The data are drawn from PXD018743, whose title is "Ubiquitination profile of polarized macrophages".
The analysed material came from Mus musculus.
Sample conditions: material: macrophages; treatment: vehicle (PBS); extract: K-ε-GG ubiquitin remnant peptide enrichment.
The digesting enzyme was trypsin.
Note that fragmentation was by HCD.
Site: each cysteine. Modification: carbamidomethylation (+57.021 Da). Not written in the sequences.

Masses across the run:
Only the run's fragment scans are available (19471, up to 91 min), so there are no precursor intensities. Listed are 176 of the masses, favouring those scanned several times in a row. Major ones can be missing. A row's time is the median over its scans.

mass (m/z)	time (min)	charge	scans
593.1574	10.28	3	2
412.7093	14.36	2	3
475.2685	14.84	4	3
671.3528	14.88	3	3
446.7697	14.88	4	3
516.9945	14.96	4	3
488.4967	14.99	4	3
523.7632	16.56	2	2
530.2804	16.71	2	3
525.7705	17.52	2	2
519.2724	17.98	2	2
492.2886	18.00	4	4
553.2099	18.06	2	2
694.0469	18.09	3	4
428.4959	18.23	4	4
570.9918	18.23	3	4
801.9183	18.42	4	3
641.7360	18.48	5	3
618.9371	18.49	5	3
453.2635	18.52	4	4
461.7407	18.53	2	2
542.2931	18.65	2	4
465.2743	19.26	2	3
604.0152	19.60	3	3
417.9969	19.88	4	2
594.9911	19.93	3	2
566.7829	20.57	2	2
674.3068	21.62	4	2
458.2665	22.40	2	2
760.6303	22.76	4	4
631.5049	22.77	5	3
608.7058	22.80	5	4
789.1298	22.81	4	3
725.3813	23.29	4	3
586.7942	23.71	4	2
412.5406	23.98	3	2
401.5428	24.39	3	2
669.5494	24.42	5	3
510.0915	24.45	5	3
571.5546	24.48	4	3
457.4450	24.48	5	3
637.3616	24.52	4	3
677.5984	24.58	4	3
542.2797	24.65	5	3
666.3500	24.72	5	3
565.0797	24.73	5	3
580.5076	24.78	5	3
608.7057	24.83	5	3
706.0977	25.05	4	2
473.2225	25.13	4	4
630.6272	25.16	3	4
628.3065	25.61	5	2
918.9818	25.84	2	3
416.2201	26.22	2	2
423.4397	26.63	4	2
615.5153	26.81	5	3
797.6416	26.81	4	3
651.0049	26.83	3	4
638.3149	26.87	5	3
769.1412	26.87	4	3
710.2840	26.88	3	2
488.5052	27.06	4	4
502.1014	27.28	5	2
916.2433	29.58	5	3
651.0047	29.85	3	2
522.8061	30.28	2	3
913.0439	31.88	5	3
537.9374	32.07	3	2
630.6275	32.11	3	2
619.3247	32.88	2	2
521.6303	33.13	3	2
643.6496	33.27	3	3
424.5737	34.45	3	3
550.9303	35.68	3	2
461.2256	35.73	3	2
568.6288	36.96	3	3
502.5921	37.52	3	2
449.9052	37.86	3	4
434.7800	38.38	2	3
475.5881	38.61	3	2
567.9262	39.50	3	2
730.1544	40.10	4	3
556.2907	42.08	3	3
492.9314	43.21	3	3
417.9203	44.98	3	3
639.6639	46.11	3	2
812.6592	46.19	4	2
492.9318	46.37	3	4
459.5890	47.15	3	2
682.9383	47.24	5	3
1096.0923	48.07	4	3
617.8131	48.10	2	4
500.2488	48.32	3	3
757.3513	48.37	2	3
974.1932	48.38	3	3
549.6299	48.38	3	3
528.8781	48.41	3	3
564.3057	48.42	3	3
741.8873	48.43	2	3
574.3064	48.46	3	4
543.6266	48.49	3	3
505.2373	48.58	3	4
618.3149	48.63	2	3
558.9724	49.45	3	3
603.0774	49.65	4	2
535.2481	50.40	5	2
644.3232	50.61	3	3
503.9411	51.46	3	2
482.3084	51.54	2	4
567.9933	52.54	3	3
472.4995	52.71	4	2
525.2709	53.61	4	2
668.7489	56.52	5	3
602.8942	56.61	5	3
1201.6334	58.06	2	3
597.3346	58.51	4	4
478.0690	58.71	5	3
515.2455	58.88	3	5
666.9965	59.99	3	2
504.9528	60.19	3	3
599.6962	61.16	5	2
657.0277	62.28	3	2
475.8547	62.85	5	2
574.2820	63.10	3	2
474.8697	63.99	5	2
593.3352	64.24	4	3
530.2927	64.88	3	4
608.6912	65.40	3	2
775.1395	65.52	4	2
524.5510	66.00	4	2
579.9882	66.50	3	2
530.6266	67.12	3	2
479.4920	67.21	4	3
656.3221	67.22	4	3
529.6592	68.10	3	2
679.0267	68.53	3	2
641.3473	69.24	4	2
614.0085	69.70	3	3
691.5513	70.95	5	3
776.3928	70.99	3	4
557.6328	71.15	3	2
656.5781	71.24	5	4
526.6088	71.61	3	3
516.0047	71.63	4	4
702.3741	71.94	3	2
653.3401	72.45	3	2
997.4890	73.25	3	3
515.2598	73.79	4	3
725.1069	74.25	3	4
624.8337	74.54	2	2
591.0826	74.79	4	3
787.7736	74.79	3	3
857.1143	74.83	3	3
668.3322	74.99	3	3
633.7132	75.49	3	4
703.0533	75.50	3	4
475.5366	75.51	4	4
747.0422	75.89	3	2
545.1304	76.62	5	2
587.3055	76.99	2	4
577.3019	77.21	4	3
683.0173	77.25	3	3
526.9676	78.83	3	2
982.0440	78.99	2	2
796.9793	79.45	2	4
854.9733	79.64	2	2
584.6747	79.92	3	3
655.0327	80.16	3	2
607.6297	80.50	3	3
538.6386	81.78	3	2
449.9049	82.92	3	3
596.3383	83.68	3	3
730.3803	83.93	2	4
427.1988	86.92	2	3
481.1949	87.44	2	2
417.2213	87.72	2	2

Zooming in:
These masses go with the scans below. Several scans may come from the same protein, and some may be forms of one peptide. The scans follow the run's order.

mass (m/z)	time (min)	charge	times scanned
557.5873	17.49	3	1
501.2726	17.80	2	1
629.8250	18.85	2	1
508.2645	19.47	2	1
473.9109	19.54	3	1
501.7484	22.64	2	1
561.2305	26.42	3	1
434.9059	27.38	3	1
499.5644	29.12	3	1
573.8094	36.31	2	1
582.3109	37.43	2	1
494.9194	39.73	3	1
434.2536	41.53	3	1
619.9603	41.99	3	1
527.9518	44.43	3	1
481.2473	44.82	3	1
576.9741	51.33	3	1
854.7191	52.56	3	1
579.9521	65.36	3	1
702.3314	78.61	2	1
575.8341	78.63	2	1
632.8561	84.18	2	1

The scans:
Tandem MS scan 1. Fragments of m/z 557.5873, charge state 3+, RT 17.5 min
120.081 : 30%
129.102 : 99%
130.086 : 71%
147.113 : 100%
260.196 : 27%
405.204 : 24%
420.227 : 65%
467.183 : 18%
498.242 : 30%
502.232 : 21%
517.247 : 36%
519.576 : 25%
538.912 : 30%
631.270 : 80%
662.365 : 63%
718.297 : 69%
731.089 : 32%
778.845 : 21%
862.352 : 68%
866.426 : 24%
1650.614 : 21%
Proposed sequence: TERDESSGM[Oxidation]K[GG]CLK - very strong
Annotation: {"147.113": "y(1)+", "129.102": "y(1)-H2O+", "631.270": "b(5)+", "130.086": "y(1)-NH3+", "718.297": "b(6)+", "862.352": "b(8)+", "420.227": "y(3)+", "662.365": "y(4)+", "260.196": "y(2)+", "405.204": "y(5)++", "866.426": "y(6)+"}

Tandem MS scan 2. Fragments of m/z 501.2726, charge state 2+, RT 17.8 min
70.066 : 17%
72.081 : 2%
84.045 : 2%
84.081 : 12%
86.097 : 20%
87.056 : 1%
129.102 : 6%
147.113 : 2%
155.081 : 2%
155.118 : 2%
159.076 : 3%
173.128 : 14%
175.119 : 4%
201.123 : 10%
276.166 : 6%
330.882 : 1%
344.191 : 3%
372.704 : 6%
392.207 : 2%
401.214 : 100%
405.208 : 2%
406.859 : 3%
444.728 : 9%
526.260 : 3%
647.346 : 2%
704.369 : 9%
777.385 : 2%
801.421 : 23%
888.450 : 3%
Proposed sequence: LSPGK[GG]ETR - very strong
Annotation: {"401.214": "y(6)++", "801.421": "y(6)+", "86.097": "immonium L/I", "70.066": "immonium P", "173.128": "a(2)+", "201.123": "b(2)+", "704.369": "y(5)+", "444.728": "y(7)++", "276.166": "y(2)+", "175.119": "y(1)+", "526.260": "int. PGK[GG]E", "888.450": "y(7)+", "647.346": "y(4)+", "155.081": "int. PG", "84.045": "immonium E-H2O", "405.208": "y(3)+", "392.207": "y(6)-H2O++"}

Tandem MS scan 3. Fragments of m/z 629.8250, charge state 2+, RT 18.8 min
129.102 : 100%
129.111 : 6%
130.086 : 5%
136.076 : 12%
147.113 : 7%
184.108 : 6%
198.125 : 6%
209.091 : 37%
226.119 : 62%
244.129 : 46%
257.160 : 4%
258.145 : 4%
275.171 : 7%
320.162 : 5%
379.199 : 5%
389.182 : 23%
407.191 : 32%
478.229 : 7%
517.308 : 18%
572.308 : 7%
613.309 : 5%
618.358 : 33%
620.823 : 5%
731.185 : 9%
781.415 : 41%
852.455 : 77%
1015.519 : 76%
Proposed sequence: DKYAYTK[GG]QK - very strong
Annotation: {"129.102": "y(1)-H2O+", "852.455": "y(6)+", "1015.519": "y(7)+", "226.119": "b(2)-H2O+", "244.129": "b(2)+", "781.415": "y(5)+", "618.358": "y(4)+", "407.191": "b(3)+", "389.182": "b(3)-H2O+", "517.308": "y(3)+", "136.076": "immonium Y", "572.308": "y(8)++", "275.171": "y(2)+", "147.113": "y(1)+", "478.229": "b(4)+", "130.086": "y(1)-NH3+", "379.199": "a(3)+", "620.823": "parent-H2O++", "258.145": "y(2)-NH3+", "257.160": "y(2)-H2O+"}

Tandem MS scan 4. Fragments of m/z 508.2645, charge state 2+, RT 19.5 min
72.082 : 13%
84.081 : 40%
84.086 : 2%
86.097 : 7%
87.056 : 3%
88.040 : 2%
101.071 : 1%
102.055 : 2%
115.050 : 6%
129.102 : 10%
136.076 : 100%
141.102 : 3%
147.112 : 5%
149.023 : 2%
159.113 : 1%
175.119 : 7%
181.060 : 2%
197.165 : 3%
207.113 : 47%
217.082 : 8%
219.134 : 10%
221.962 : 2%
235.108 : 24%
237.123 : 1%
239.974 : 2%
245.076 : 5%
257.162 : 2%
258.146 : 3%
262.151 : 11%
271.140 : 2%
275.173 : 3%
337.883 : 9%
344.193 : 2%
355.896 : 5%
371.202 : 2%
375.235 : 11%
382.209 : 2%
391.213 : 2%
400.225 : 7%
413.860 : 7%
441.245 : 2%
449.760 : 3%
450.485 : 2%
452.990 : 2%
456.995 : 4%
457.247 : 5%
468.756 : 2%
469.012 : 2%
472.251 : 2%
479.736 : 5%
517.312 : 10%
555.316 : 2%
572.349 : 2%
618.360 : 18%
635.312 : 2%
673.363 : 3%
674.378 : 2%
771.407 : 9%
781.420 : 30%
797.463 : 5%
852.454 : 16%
Relative to scan 3, the neutral mass is about 243.12 Da lighter. Shared peaks include that scan's y(1)+, y(2)+, y(3)+, y(4)+, y(5)+ and y(6)+. Moved by the same mass: scan 3's b(4)+ to 235.108 (b(2)+ here).
Proposed sequence: YAYTK[GG]QK - very strong
Annotation: {"136.076": "immonium Y", "207.113": "a(2)+", "84.081": "immonium K-NH3", "781.420": "y(5)+", "235.108": "b(2)+", "618.360": "y(4)+", "852.454": "y(6)+", "517.312": "y(3)+", "129.102": "y(1)-H2O+", "147.112": "y(1)+", "275.173": "y(2)+", "258.146": "y(2)-NH3+", "257.162": "y(2)-H2O+", "382.209": "y(5)-H2O++", "344.193": "int. TK[GG]", "391.213": "y(5)++", "472.251": "int. TK[GG]Q", "635.312": "int. YTK[GG]Q", "371.202": "int. K[GG]Q", "101.071": "immonium Q"}

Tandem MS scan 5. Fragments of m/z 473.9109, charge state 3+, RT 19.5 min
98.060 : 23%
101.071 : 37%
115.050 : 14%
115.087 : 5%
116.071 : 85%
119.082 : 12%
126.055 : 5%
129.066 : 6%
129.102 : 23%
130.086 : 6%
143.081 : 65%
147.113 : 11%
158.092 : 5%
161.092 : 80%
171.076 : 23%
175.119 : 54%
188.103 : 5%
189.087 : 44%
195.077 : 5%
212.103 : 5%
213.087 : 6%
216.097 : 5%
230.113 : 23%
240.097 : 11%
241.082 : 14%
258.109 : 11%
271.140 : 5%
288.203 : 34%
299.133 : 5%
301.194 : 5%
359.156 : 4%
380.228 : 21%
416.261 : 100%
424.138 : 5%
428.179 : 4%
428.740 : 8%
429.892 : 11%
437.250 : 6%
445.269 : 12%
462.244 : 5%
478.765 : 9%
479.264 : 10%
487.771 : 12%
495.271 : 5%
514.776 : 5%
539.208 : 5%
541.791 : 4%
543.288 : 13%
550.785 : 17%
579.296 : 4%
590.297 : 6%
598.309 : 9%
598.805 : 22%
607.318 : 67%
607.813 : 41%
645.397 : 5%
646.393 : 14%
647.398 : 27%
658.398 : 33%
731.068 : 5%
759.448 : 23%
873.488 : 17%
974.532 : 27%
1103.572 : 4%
Proposed sequence: STQETNTK[GG]QLR - very strong
Annotation: {"416.261": "y(3)+", "161.092": "a(2)+", "607.318": "y(9)-H2O++", "175.119": "y(1)+", "189.087": "b(2)+", "607.813": "y(9)-NH3++", "101.071": "immonium Q", "288.203": "y(2)+", "658.398": "y(4)+", "974.532": "y(7)+", "759.448": "y(5)+", "171.076": "b(2)-H2O+", "230.113": "int. TQ", "380.228": "y(5)++", "873.488": "y(6)+", "543.288": "y(8)-H2O++", "487.771": "y(7)++", "240.097": "int. QE-H2O", "258.109": "int. QE", "479.264": "y(7)-NH3++", "478.765": "y(7)-H2O++", "437.250": "y(6)++", "299.133": "b(3)-H2O+", "188.103": "int. TN-CO", "212.103": "int. TQ-H2O", "158.092": "y(1)-NH3+", "216.097": "int. TN", "1103.572": "y(8)+", "359.156": "int. TQE", "428.179": "b(4)-H2O+"}

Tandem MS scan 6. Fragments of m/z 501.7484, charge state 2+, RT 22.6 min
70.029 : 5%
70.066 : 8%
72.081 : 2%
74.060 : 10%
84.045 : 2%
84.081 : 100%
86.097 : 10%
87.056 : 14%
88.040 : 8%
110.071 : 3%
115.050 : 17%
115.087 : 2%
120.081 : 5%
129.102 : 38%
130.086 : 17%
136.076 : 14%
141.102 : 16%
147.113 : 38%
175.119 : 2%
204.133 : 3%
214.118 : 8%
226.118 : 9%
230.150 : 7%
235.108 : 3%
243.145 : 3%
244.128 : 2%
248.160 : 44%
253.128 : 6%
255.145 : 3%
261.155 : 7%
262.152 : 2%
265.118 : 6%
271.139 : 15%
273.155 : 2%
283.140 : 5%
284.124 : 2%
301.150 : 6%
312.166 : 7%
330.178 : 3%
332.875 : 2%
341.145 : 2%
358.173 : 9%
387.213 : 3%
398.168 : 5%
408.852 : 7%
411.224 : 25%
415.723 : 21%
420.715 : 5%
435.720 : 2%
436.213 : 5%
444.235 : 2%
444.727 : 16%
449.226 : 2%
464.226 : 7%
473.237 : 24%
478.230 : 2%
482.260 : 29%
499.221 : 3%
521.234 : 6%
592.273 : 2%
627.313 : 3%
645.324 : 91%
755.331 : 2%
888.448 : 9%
Proposed sequence: DK[GG]YAYTK - very strong
Annotation: {"84.081": "immonium K-NH3", "645.324": "y(5)+", "248.160": "y(2)+", "129.102": "y(1)-H2O+", "147.113": "y(1)+", "482.260": "y(4)+", "411.224": "y(3)+", "130.086": "y(1)-NH3+", "136.076": "immonium Y", "74.060": "immonium T", "358.173": "b(2)+", "88.040": "a(1)+", "230.150": "y(2)-H2O+", "521.234": "b(3)+", "265.118": "int. YT", "398.168": "int. YAY", "235.108": "int. YA", "499.221": "int. YAYT", "330.178": "a(2)+", "627.313": "y(5)-H2O+", "444.235": "y(6)++", "341.145": "b(2)-NH3+", "755.331": "b(5)+", "592.273": "b(4)+", "435.720": "y(6)-NH3++"}

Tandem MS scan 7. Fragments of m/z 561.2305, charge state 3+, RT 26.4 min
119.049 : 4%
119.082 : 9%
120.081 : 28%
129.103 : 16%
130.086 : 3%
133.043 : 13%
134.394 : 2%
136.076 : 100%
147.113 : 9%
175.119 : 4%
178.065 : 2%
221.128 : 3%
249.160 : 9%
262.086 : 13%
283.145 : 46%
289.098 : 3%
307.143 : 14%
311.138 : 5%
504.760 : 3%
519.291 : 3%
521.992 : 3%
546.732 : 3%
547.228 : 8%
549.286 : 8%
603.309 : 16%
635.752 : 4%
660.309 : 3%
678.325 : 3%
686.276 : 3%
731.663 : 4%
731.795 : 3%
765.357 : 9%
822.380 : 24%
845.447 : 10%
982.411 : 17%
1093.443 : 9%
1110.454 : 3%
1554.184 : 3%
Proposed sequence: YFTCQCGSEK[GG]CK - very strong
Annotation: {"136.076": "immonium Y", "283.145": "a(2)+", "120.081": "immonium F", "822.380": "y(6)+", "982.411": "y(7)+", "129.103": "y(1)-H2O+", "307.143": "y(2)+", "133.043": "immonium C(cam)", "262.086": "int. TC", "765.357": "y(5)+", "147.113": "y(1)+", "1093.443": "y(8)-NH3+", "549.286": "y(3)+", "547.228": "y(8)-NH3++", "311.138": "b(2)+", "635.752": "y(9)++", "678.325": "y(4)+", "686.276": "y(10)++", "546.732": "y(8)-H2O++", "1110.454": "y(8)+", "289.098": "int. CQ", "130.086": "y(1)-NH3+", "660.309": "y(4)-H2O+"}

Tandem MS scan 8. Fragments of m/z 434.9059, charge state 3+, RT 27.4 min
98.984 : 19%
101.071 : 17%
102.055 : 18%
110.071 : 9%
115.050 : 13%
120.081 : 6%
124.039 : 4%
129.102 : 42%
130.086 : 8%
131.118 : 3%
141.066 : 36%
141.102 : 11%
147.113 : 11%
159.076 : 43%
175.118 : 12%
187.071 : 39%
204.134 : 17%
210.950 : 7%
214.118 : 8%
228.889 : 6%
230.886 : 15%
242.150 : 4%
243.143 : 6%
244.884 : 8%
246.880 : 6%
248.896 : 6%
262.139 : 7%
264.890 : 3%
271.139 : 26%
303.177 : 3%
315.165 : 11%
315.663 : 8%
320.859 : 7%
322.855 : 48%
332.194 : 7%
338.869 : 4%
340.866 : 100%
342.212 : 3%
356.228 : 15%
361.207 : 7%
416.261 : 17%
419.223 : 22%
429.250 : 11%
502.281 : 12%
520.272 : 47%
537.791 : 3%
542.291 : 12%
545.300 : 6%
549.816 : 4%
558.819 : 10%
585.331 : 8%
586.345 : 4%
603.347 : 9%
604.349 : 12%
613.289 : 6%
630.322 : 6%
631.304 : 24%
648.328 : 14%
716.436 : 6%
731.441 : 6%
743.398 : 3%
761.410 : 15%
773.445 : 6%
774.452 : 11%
Proposed sequence: GEIK[GG]LQTSQGK - very strong
Annotation: {"520.272": "y(5)+", "159.076": "a(2)+", "129.102": "y(1)-H2O+", "187.071": "b(2)+", "631.304": "y(6)-NH3+", "419.223": "y(4)+", "102.055": "immonium E", "204.134": "y(2)+", "101.071": "immonium Q", "761.410": "y(7)+", "648.328": "y(6)+", "502.281": "y(8)++", "542.291": "b(4)+", "315.165": "y(3)-NH3+", "147.113": "y(1)+", "558.819": "y(9)++", "585.331": "int. K[GG]LQT", "130.086": "y(1)-NH3+", "315.663": "y(6)-H2O++", "332.194": "y(3)+", "630.322": "y(6)-H2O+", "549.816": "y(9)-H2O++", "743.398": "y(7)-H2O+"}

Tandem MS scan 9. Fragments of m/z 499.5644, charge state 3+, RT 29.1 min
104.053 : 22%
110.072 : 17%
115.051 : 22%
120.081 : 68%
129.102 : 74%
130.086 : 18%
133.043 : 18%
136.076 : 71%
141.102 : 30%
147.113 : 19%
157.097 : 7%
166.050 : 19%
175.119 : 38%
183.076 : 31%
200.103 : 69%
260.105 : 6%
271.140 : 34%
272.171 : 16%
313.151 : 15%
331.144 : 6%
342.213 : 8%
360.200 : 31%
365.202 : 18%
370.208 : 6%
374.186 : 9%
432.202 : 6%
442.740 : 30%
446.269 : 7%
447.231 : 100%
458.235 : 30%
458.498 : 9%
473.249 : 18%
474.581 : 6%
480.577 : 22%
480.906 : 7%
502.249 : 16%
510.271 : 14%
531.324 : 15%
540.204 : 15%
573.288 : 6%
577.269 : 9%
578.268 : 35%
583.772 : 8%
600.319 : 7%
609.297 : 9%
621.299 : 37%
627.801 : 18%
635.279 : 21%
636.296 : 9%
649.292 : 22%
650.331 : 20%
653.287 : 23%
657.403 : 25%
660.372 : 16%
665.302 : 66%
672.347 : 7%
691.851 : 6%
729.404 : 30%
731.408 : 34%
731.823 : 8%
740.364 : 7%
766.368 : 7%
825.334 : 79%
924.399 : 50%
Proposed sequence: AQMK[GG]VCSMSGQR - very strong
Annotation: {"447.231": "y(4)+", "825.334": "y(7)+", "200.103": "b(2)+", "665.302": "y(6)+", "924.399": "y(8)+", "175.119": "y(1)+", "578.268": "y(5)+", "183.076": "b(2)-NH3+", "360.200": "y(3)+", "104.053": "immonium M", "649.292": "y(10)++", "133.043": "immonium C(cam)", "583.772": "y(9)++", "672.347": "b(5)+", "331.144": "b(3)+", "573.288": "b(4)+"}

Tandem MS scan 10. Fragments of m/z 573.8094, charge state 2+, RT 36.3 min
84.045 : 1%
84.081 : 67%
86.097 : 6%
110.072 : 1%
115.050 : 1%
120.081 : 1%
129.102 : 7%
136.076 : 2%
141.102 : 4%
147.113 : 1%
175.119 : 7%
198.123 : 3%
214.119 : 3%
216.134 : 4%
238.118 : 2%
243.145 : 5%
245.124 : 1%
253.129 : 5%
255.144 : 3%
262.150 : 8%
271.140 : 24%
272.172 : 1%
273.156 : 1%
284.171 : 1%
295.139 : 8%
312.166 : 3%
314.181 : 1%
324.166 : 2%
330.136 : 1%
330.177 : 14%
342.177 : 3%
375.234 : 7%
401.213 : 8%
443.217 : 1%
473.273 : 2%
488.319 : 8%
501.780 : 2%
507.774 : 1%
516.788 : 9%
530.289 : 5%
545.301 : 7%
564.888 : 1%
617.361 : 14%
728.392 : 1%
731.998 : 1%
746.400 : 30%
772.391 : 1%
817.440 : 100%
Proposed sequence: SK[GG]AEELLSR - very strong
Annotation: {"817.440": "y(7)+", "746.400": "y(6)+", "617.361": "y(5)+", "330.177": "b(2)+", "401.213": "b(3)+", "262.150": "y(2)+", "488.319": "y(4)+", "175.119": "y(1)+", "375.234": "y(3)+", "86.097": "immonium L/I", "530.289": "y(8)++", "312.166": "b(2)-H2O+", "728.392": "y(6)-H2O+", "314.181": "int. K[GG]A", "772.391": "b(6)+", "245.124": "y(2)-NH3+", "84.045": "immonium E-H2O"}

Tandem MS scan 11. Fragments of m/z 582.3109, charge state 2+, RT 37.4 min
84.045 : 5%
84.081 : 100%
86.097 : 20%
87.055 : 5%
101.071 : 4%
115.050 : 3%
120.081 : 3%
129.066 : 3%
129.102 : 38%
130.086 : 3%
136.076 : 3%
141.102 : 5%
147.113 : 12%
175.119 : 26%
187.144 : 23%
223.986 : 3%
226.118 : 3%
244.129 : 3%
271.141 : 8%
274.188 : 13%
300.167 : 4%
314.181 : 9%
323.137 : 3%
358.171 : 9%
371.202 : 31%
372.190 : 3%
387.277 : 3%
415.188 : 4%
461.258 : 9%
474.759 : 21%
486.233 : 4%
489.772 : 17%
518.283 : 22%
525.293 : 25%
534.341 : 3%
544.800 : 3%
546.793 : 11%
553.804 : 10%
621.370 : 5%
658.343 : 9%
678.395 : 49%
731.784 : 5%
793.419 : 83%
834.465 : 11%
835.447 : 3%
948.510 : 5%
Proposed sequence: AGK[GG]DGSFLVR - very strong
Annotation: {"793.419": "y(7)+", "678.395": "y(6)+", "371.202": "b(3)+", "175.119": "y(1)+", "518.283": "y(8)++", "86.097": "immonium L/I", "274.188": "y(2)+", "546.793": "y(9)++", "358.171": "int. K[GG]D", "621.370": "y(5)+", "101.071": "a(2)+", "300.167": "int. GK[GG]", "486.233": "b(4)+", "534.341": "y(4)+", "387.277": "y(3)+", "129.066": "b(2)+", "120.081": "immonium F"}

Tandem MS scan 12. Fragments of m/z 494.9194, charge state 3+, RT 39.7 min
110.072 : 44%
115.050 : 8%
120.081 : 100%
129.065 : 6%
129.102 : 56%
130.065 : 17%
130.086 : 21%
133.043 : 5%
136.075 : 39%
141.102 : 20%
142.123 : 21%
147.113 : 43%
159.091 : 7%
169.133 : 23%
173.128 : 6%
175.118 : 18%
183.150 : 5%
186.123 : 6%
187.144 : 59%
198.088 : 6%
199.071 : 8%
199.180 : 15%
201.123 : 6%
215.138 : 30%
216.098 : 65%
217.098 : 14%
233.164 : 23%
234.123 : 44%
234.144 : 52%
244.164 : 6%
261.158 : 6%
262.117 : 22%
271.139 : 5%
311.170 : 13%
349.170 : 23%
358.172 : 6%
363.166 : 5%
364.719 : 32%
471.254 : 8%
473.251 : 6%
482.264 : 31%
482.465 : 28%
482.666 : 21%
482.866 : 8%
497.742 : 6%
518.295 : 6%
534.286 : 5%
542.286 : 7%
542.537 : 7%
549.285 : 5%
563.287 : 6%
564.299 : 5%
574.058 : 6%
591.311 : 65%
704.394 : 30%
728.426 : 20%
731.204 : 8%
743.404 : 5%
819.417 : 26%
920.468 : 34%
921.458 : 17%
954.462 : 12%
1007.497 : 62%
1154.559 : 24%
Proposed sequence: ITNFSTDIK[GG]DSK - very strong
Annotation: {"120.081": "immonium F", "216.098": "int. TN", "591.311": "y(4)+", "1007.497": "y(8)+", "187.144": "a(2)+", "129.102": "y(1)-H2O+", "234.144": "y(2)+", "234.123": "int. NF-CO", "147.113": "y(1)+", "920.468": "y(7)+", "215.138": "b(2)+", "704.394": "y(5)+", "819.417": "y(6)+", "1154.559": "y(9)+", "349.170": "y(3)+", "262.117": "int. NF", "130.086": "y(1)-NH3+", "311.170": "b(3)-H2O+", "471.254": "int. DIK[GG]", "358.172": "int. K[GG]D", "563.287": "b(5)+", "198.088": "int. TN-H2O", "363.166": "int. TNF"}

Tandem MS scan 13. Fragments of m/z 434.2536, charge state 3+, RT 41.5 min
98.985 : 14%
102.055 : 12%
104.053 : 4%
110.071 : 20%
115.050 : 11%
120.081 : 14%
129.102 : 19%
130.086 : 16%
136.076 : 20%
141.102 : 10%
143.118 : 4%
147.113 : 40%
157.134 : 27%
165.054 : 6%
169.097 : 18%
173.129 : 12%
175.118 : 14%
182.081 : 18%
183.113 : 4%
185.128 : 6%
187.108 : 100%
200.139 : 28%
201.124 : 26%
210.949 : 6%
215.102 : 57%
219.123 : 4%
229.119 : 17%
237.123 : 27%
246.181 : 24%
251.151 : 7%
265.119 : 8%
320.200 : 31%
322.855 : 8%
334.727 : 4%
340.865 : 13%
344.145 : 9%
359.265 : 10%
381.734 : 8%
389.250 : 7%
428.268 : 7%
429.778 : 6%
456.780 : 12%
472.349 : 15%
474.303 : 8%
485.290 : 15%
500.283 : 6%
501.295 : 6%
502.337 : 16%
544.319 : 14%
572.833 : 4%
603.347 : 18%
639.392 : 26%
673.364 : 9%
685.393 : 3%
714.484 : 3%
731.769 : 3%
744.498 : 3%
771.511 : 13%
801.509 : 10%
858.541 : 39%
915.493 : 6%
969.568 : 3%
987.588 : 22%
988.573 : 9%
Proposed sequence: VDVESGK[GG]LIVK - very strong
Annotation: {"187.108": "a(2)+", "215.102": "b(2)+", "147.113": "y(1)+", "858.541": "y(7)+", "246.181": "y(2)+", "987.588": "y(8)+", "129.102": "y(1)-H2O+", "130.086": "y(1)-NH3+", "485.290": "y(8)-H2O++", "472.349": "y(4)+", "771.511": "y(6)+", "102.055": "immonium E", "359.265": "y(3)+", "344.145": "int. DVE", "500.283": "int. SGK[GG]L", "429.778": "y(7)++", "714.484": "y(5)+", "969.568": "y(8)-H2O+"}

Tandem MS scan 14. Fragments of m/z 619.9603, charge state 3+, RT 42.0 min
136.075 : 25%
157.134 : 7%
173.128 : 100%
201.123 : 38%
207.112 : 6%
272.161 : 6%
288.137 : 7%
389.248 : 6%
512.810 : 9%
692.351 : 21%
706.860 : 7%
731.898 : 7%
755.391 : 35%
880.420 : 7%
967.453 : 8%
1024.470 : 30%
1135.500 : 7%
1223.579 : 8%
Proposed sequence: SLASFEAQGSGMSSEK[GG]K - very strong
Annotation: {"173.128": "a(2)+", "201.123": "b(2)+", "1024.470": "y(9)+", "692.351": "y(5)+", "1223.579": "y(11)+", "967.453": "y(8)+", "880.420": "y(7)+", "1135.500": "y(10)-NH3+", "272.161": "b(3)+", "389.248": "y(2)+"}

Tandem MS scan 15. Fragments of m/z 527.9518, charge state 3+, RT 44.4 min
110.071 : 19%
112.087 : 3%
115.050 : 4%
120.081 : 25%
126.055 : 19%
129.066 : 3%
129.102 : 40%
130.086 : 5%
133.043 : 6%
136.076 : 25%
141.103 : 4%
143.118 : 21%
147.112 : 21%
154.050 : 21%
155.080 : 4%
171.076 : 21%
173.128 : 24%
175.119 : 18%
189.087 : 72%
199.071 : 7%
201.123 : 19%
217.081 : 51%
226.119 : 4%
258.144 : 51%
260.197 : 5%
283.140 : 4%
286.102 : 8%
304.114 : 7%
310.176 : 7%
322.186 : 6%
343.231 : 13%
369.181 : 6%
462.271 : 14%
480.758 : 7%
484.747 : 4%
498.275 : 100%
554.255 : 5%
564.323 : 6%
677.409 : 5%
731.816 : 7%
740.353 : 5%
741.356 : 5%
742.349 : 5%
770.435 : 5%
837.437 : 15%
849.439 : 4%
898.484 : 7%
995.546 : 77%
Proposed sequence: SESLGIPQK[GG]MHLK - very strong
Annotation: {"498.275": "y(7)++", "995.546": "y(7)+", "189.087": "a(2)+", "217.081": "b(2)+", "258.144": "int. SLG", "129.102": "y(1)-H2O+", "173.128": "int. SL-CO", "147.112": "y(1)+", "201.123": "int. SL", "110.071": "immonium H", "286.102": "b(3)-H2O+", "304.114": "b(3)+", "199.071": "b(2)-H2O+", "898.484": "y(6)+", "130.086": "y(1)-NH3+", "770.435": "y(5)+", "260.197": "y(2)+", "849.439": "int. PQK[GG]MHL", "226.119": "int. PQ"}

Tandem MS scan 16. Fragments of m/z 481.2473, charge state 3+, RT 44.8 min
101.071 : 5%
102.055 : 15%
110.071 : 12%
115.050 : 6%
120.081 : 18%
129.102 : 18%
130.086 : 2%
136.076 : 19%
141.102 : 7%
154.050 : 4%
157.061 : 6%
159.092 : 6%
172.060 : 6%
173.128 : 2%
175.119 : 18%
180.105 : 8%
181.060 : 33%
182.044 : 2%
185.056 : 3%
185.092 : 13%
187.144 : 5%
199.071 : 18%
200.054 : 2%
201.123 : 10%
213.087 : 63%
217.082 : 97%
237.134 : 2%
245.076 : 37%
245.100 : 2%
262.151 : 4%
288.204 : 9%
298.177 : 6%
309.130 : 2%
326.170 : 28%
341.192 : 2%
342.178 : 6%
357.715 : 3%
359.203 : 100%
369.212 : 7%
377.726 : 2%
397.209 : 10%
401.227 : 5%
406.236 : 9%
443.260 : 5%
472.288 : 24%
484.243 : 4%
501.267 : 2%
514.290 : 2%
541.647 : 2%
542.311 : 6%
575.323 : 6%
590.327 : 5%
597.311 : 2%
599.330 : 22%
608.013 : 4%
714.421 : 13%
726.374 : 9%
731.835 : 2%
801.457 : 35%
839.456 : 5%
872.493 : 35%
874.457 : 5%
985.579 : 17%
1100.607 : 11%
Proposed sequence: DEPDIASK[GG]IPSR - very strong
Annotation: {"359.203": "y(3)+", "217.082": "a(2)+", "213.087": "int. PD", "245.076": "b(2)+", "801.457": "y(6)+", "872.493": "y(7)+", "326.170": "int. PDI", "472.288": "y(4)+", "599.330": "y(10)++", "175.119": "y(1)+", "985.579": "y(8)+", "102.055": "immonium E", "185.092": "int. PS", "714.421": "y(5)+", "1100.607": "y(9)+", "397.209": "int. PDIA", "726.374": "int. PDIASK[GG]", "180.105": "y(3)++", "342.178": "y(3)-NH3+", "298.177": "int. IPS", "401.227": "y(6)++", "590.327": "y(10)-H2O++", "443.260": "int. SK[GG]I", "262.151": "y(2)+", "357.715": "y(5)++", "341.192": "y(3)-H2O+"}

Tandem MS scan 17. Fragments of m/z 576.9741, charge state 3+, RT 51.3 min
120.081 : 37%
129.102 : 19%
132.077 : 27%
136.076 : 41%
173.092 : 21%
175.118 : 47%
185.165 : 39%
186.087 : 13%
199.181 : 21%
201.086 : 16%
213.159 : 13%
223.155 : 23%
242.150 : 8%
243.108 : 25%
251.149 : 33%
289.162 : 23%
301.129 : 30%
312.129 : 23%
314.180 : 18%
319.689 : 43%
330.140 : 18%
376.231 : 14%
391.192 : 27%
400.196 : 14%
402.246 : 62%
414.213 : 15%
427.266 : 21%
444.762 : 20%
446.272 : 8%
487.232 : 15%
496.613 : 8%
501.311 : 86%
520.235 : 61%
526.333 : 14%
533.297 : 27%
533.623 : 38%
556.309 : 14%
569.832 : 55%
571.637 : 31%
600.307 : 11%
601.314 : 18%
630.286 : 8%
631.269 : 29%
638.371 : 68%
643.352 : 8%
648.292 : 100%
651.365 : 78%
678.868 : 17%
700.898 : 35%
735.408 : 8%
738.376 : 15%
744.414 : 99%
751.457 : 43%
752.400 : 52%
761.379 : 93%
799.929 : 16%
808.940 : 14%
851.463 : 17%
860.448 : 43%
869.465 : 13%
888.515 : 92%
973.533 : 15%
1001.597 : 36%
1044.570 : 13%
Proposed sequence: EALEK[GG]ALVIQESER - very strong
Annotation: {"648.292": "y(5)+", "761.379": "y(6)+", "520.235": "y(4)+", "175.118": "y(1)+", "860.448": "y(7)+", "631.269": "y(5)-NH3+", "391.192": "y(3)+", "427.266": "int. K[GG]AL", "173.092": "a(2)+", "851.463": "b(7)-H2O+", "201.086": "b(2)+", "973.533": "y(8)+", "738.376": "b(6)-H2O+", "526.333": "int. K[GG]ALV", "556.309": "int. ALEK[GG]", "869.465": "b(7)+", "1044.570": "y(9)+", "630.286": "y(5)-H2O+"}

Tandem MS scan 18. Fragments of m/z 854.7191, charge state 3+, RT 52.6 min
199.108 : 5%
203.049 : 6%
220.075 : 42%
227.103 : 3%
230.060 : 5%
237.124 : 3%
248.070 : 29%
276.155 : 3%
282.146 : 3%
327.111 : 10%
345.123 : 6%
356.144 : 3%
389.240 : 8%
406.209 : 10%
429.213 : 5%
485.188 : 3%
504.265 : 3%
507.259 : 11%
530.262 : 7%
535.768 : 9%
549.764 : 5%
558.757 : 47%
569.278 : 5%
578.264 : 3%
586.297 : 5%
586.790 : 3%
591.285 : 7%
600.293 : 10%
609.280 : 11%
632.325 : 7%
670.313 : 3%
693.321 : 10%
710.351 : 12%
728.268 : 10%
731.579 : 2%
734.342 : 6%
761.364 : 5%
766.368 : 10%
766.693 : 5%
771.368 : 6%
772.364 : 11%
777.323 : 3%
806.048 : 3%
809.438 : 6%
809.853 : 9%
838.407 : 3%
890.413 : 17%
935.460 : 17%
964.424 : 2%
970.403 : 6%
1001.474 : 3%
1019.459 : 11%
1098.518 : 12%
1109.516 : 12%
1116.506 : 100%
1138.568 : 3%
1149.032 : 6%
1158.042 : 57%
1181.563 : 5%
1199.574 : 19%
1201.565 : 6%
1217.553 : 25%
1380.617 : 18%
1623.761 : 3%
Proposed sequence: CSPPSFTYK[GG]YTPEEEQDLEK - very strong
Annotation: {"1116.506": "y(9)+", "1158.042": "y(18)++", "558.757": "y(9)++", "220.075": "a(2)+", "248.070": "b(2)+", "1217.553": "y(10)+", "1380.617": "y(11)+", "890.413": "y(7)+", "1109.516": "y(17)++", "772.364": "y(18)+++", "1019.459": "y(8)+", "507.259": "int. TYK[GG]", "609.280": "y(10)++", "693.321": "int. PPSFTY", "327.111": "b(3)-H2O+", "406.209": "int. YK[GG]", "728.268": "int. PEEEQD", "389.240": "y(3)+", "530.262": "int. PPSFT", "632.325": "y(5)+", "345.123": "b(3)+", "1149.032": "y(18)-H2O++", "1201.565": "y(19)++", "761.364": "y(6)+", "230.060": "b(2)-H2O+", "199.108": "int. TP", "429.213": "int. PPSF", "276.155": "y(2)+", "504.265": "y(4)+", "777.323": "b(7)+", "838.407": "int. PSFTYK[GG]", "282.146": "int. SPP", "356.144": "int. PEE", "227.103": "int. PE", "485.188": "int. PEEE"}

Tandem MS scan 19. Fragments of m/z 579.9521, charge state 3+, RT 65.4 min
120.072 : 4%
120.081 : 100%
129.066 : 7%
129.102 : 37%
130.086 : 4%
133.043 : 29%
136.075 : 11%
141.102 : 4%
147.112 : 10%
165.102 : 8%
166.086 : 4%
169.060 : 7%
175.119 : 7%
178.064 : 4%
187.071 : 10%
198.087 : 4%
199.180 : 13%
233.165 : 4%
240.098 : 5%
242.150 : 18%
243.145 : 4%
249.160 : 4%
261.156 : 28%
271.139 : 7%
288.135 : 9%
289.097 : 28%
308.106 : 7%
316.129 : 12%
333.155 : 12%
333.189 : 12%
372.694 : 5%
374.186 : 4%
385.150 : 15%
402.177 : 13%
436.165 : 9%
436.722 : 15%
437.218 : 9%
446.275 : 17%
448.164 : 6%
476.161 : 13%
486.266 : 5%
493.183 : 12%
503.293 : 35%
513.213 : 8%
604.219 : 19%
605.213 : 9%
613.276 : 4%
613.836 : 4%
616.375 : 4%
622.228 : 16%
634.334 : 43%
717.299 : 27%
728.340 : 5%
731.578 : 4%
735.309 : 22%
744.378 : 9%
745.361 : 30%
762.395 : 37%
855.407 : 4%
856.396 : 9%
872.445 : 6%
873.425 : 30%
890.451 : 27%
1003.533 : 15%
Proposed sequence: EGFCQLLQQMK[GG]NK - very strong
Annotation: {"120.081": "immonium F", "634.334": "y(4)+", "129.102": "y(1)-H2O+", "762.395": "y(5)+", "503.293": "y(3)+", "745.361": "y(5)-NH3+", "873.425": "y(6)-NH3+", "133.043": "immonium C(cam)", "289.097": "int. CQ", "261.156": "y(2)+", "890.451": "y(6)+", "717.299": "b(6)-H2O+", "735.309": "b(6)+", "604.219": "b(5)-H2O+", "242.150": "int. QL", "622.228": "b(5)+", "1003.533": "y(7)+", "476.161": "b(4)-H2O+", "402.177": "int. CQL", "316.129": "b(3)-H2O+", "493.183": "int. GFCQ", "187.071": "b(2)+", "147.112": "y(1)+", "436.165": "int. FCQ", "437.218": "y(6)-NH3++", "308.106": "int. FC", "169.060": "b(2)-H2O+", "486.266": "y(3)-NH3+", "374.186": "int. MK[GG]", "243.145": "y(2)-H2O+", "130.086": "y(1)-NH3+"}

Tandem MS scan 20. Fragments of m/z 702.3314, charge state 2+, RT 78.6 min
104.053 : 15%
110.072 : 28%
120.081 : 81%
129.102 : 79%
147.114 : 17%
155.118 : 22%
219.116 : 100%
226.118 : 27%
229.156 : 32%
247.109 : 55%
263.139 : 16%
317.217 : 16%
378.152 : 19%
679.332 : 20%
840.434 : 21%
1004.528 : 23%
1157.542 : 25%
Proposed sequence: M[Oxidation]VMTVFACLMGK - moderate
Annotation: {"219.116": "a(2)+", "120.081": "immonium F", "129.102": "y(1)-H2O+", "247.109": "b(2)+", "1157.542": "y(10)+", "679.332": "y(6)+", "378.152": "b(3)+", "147.114": "y(1)+", "104.053": "immonium M"}

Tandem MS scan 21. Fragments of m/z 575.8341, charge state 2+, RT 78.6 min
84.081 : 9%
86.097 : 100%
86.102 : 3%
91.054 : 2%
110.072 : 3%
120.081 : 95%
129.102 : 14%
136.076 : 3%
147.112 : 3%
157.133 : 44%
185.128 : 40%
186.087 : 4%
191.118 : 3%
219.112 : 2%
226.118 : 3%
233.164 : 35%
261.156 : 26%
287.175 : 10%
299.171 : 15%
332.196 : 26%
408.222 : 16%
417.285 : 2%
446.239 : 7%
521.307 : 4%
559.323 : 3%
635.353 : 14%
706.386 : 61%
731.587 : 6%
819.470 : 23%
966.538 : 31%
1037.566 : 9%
Proposed sequence: LAFIANLFNK - very strong
Annotation: {"86.097": "immonium L/I", "120.081": "immonium F", "706.386": "y(6)+", "157.133": "a(2)+", "185.128": "b(2)+", "966.538": "y(8)+", "261.156": "y(2)+", "332.196": "b(3)+", "819.470": "y(7)+", "408.222": "y(3)+", "299.171": "int. IAN", "635.353": "y(5)+", "129.102": "y(1)-H2O+", "1037.566": "y(9)+", "84.081": "immonium K-NH3", "446.239": "int. FIAN", "186.087": "int. AN", "521.307": "y(4)+", "147.112": "y(1)+", "191.118": "int. AF-CO", "219.112": "int. AF"}

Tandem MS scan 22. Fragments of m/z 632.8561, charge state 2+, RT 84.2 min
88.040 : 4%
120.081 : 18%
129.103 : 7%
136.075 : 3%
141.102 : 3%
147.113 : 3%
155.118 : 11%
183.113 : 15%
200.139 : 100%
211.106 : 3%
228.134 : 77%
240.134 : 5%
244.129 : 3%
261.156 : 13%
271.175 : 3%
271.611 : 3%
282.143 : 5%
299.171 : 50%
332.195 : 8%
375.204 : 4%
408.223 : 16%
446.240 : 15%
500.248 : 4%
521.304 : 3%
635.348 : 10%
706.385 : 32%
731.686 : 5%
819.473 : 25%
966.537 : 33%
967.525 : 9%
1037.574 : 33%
Relative to scan 21, the neutral mass is about 114.04 Da heavier. The peaks in common include that scan's y(2)+, y(3)+, y(4)+, y(5)+, y(6)+, y(7)+, y(8)+ and y(9)+. Shifted by that mass: that scan's b(2)+ to 299.171 (b(3)+ here), b(3)+ to 446.240 (b(4)+ here).
Proposed sequence: NLAFIANLFNK - very strong
Annotation: {"200.139": "a(2)+", "228.134": "b(2)+", "299.171": "b(3)+", "1037.574": "y(9)+", "966.537": "y(8)+", "706.385": "y(6)+", "819.473": "y(7)+", "120.081": "immonium F", "408.223": "y(3)+", "446.240": "b(4)+", "261.156": "y(2)+", "635.348": "y(5)+", "332.195": "int. LAF", "129.103": "y(1)-H2O+", "282.143": "b(3)-NH3+", "375.204": "int. NLF", "211.106": "b(2)-NH3+", "521.304": "y(4)+", "271.175": "a(3)+", "244.129": "y(2)-NH3+", "147.113": "y(1)+"}

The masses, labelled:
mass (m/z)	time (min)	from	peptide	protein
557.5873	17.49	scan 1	TERDESSGM[Oxidation]K[GG]CLK	Inpp5d
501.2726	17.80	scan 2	LSPGK[GG]ETR	Itprid2
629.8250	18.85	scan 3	DKYAYTK[GG]QK	Inpp5d
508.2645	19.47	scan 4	YAYTK[GG]QK	Inpp5d
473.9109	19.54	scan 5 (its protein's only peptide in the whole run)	STQETNTK[GG]QLR	Tial1 (rests on one peptide)
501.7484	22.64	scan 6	DK[GG]YAYTK	Inpp5d
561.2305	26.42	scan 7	YFTCQCGSEK[GG]CK	Ehmt2
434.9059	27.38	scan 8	GEIK[GG]LQTSQGK	Inpp5d
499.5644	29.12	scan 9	AQMK[GG]VCSMSGQR	Itprid2
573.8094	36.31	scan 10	SK[GG]AEELLSR	Inpp5d
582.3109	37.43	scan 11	AGK[GG]DGSFLVR	Inpp5d
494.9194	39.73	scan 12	ITNFSTDIK[GG]DSK	Lcp1
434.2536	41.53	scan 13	VDVESGK[GG]LIVK	Inpp5d
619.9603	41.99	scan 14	SLASFEAQGSGMSSEK[GG]K	Itprid2
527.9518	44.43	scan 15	SESLGIPQK[GG]MHLK	Inpp5d
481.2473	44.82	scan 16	DEPDIASK[GG]IPSR	Itprid2
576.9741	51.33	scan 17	EALEK[GG]ALVIQESER	Ehmt2
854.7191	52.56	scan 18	CSPPSFTYK[GG]YTPEEEQDLEK	Itprid2
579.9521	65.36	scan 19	EGFCQLLQQMK[GG]NK	Inpp5d
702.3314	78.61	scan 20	M[Oxidation]VMTVFACLMGK (uncertain)	Lcp1 (or a close relative), if the peptide is right
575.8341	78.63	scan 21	LAFIANLFNK	Lcp1
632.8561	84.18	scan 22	NLAFIANLFNK	Lcp1

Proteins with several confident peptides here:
- Scans 1, 3, 4, 6, 8, 10, 11, 13, 15 and 19: 10 peptides of Phosphatidylinositol 3,4,5-trisphosphate 5-phosphatase 1 (Inpp5d, Q9ES52). These scans cover residues 16-34, 308-331, 385-397, 655-663, 852-862 and 873-885 of its 1191 residues.
- Scans 2, 9, 14, 16 and 18: 5 peptides of Protein ITPRID2 (Itprid2, Q922B9). These scans cover residues 190-201, 664-680, 697-708 and 757-784 of its 1252 residues.
- Scans 7 and 17: 2 peptides of Histone-lysine N-methyltransferase EHMT2 (Ehmt2, Q9Z148). These scans cover residues 683-696 and 1218-1229 of its 1263 residues.
- Scans 12, 21 and 22: 3 peptides of Plastin-2 (Lcp1, Q61233). These scans cover residues 286-297 and 363-373 of its 627 residues. Scan 20 may belong here too.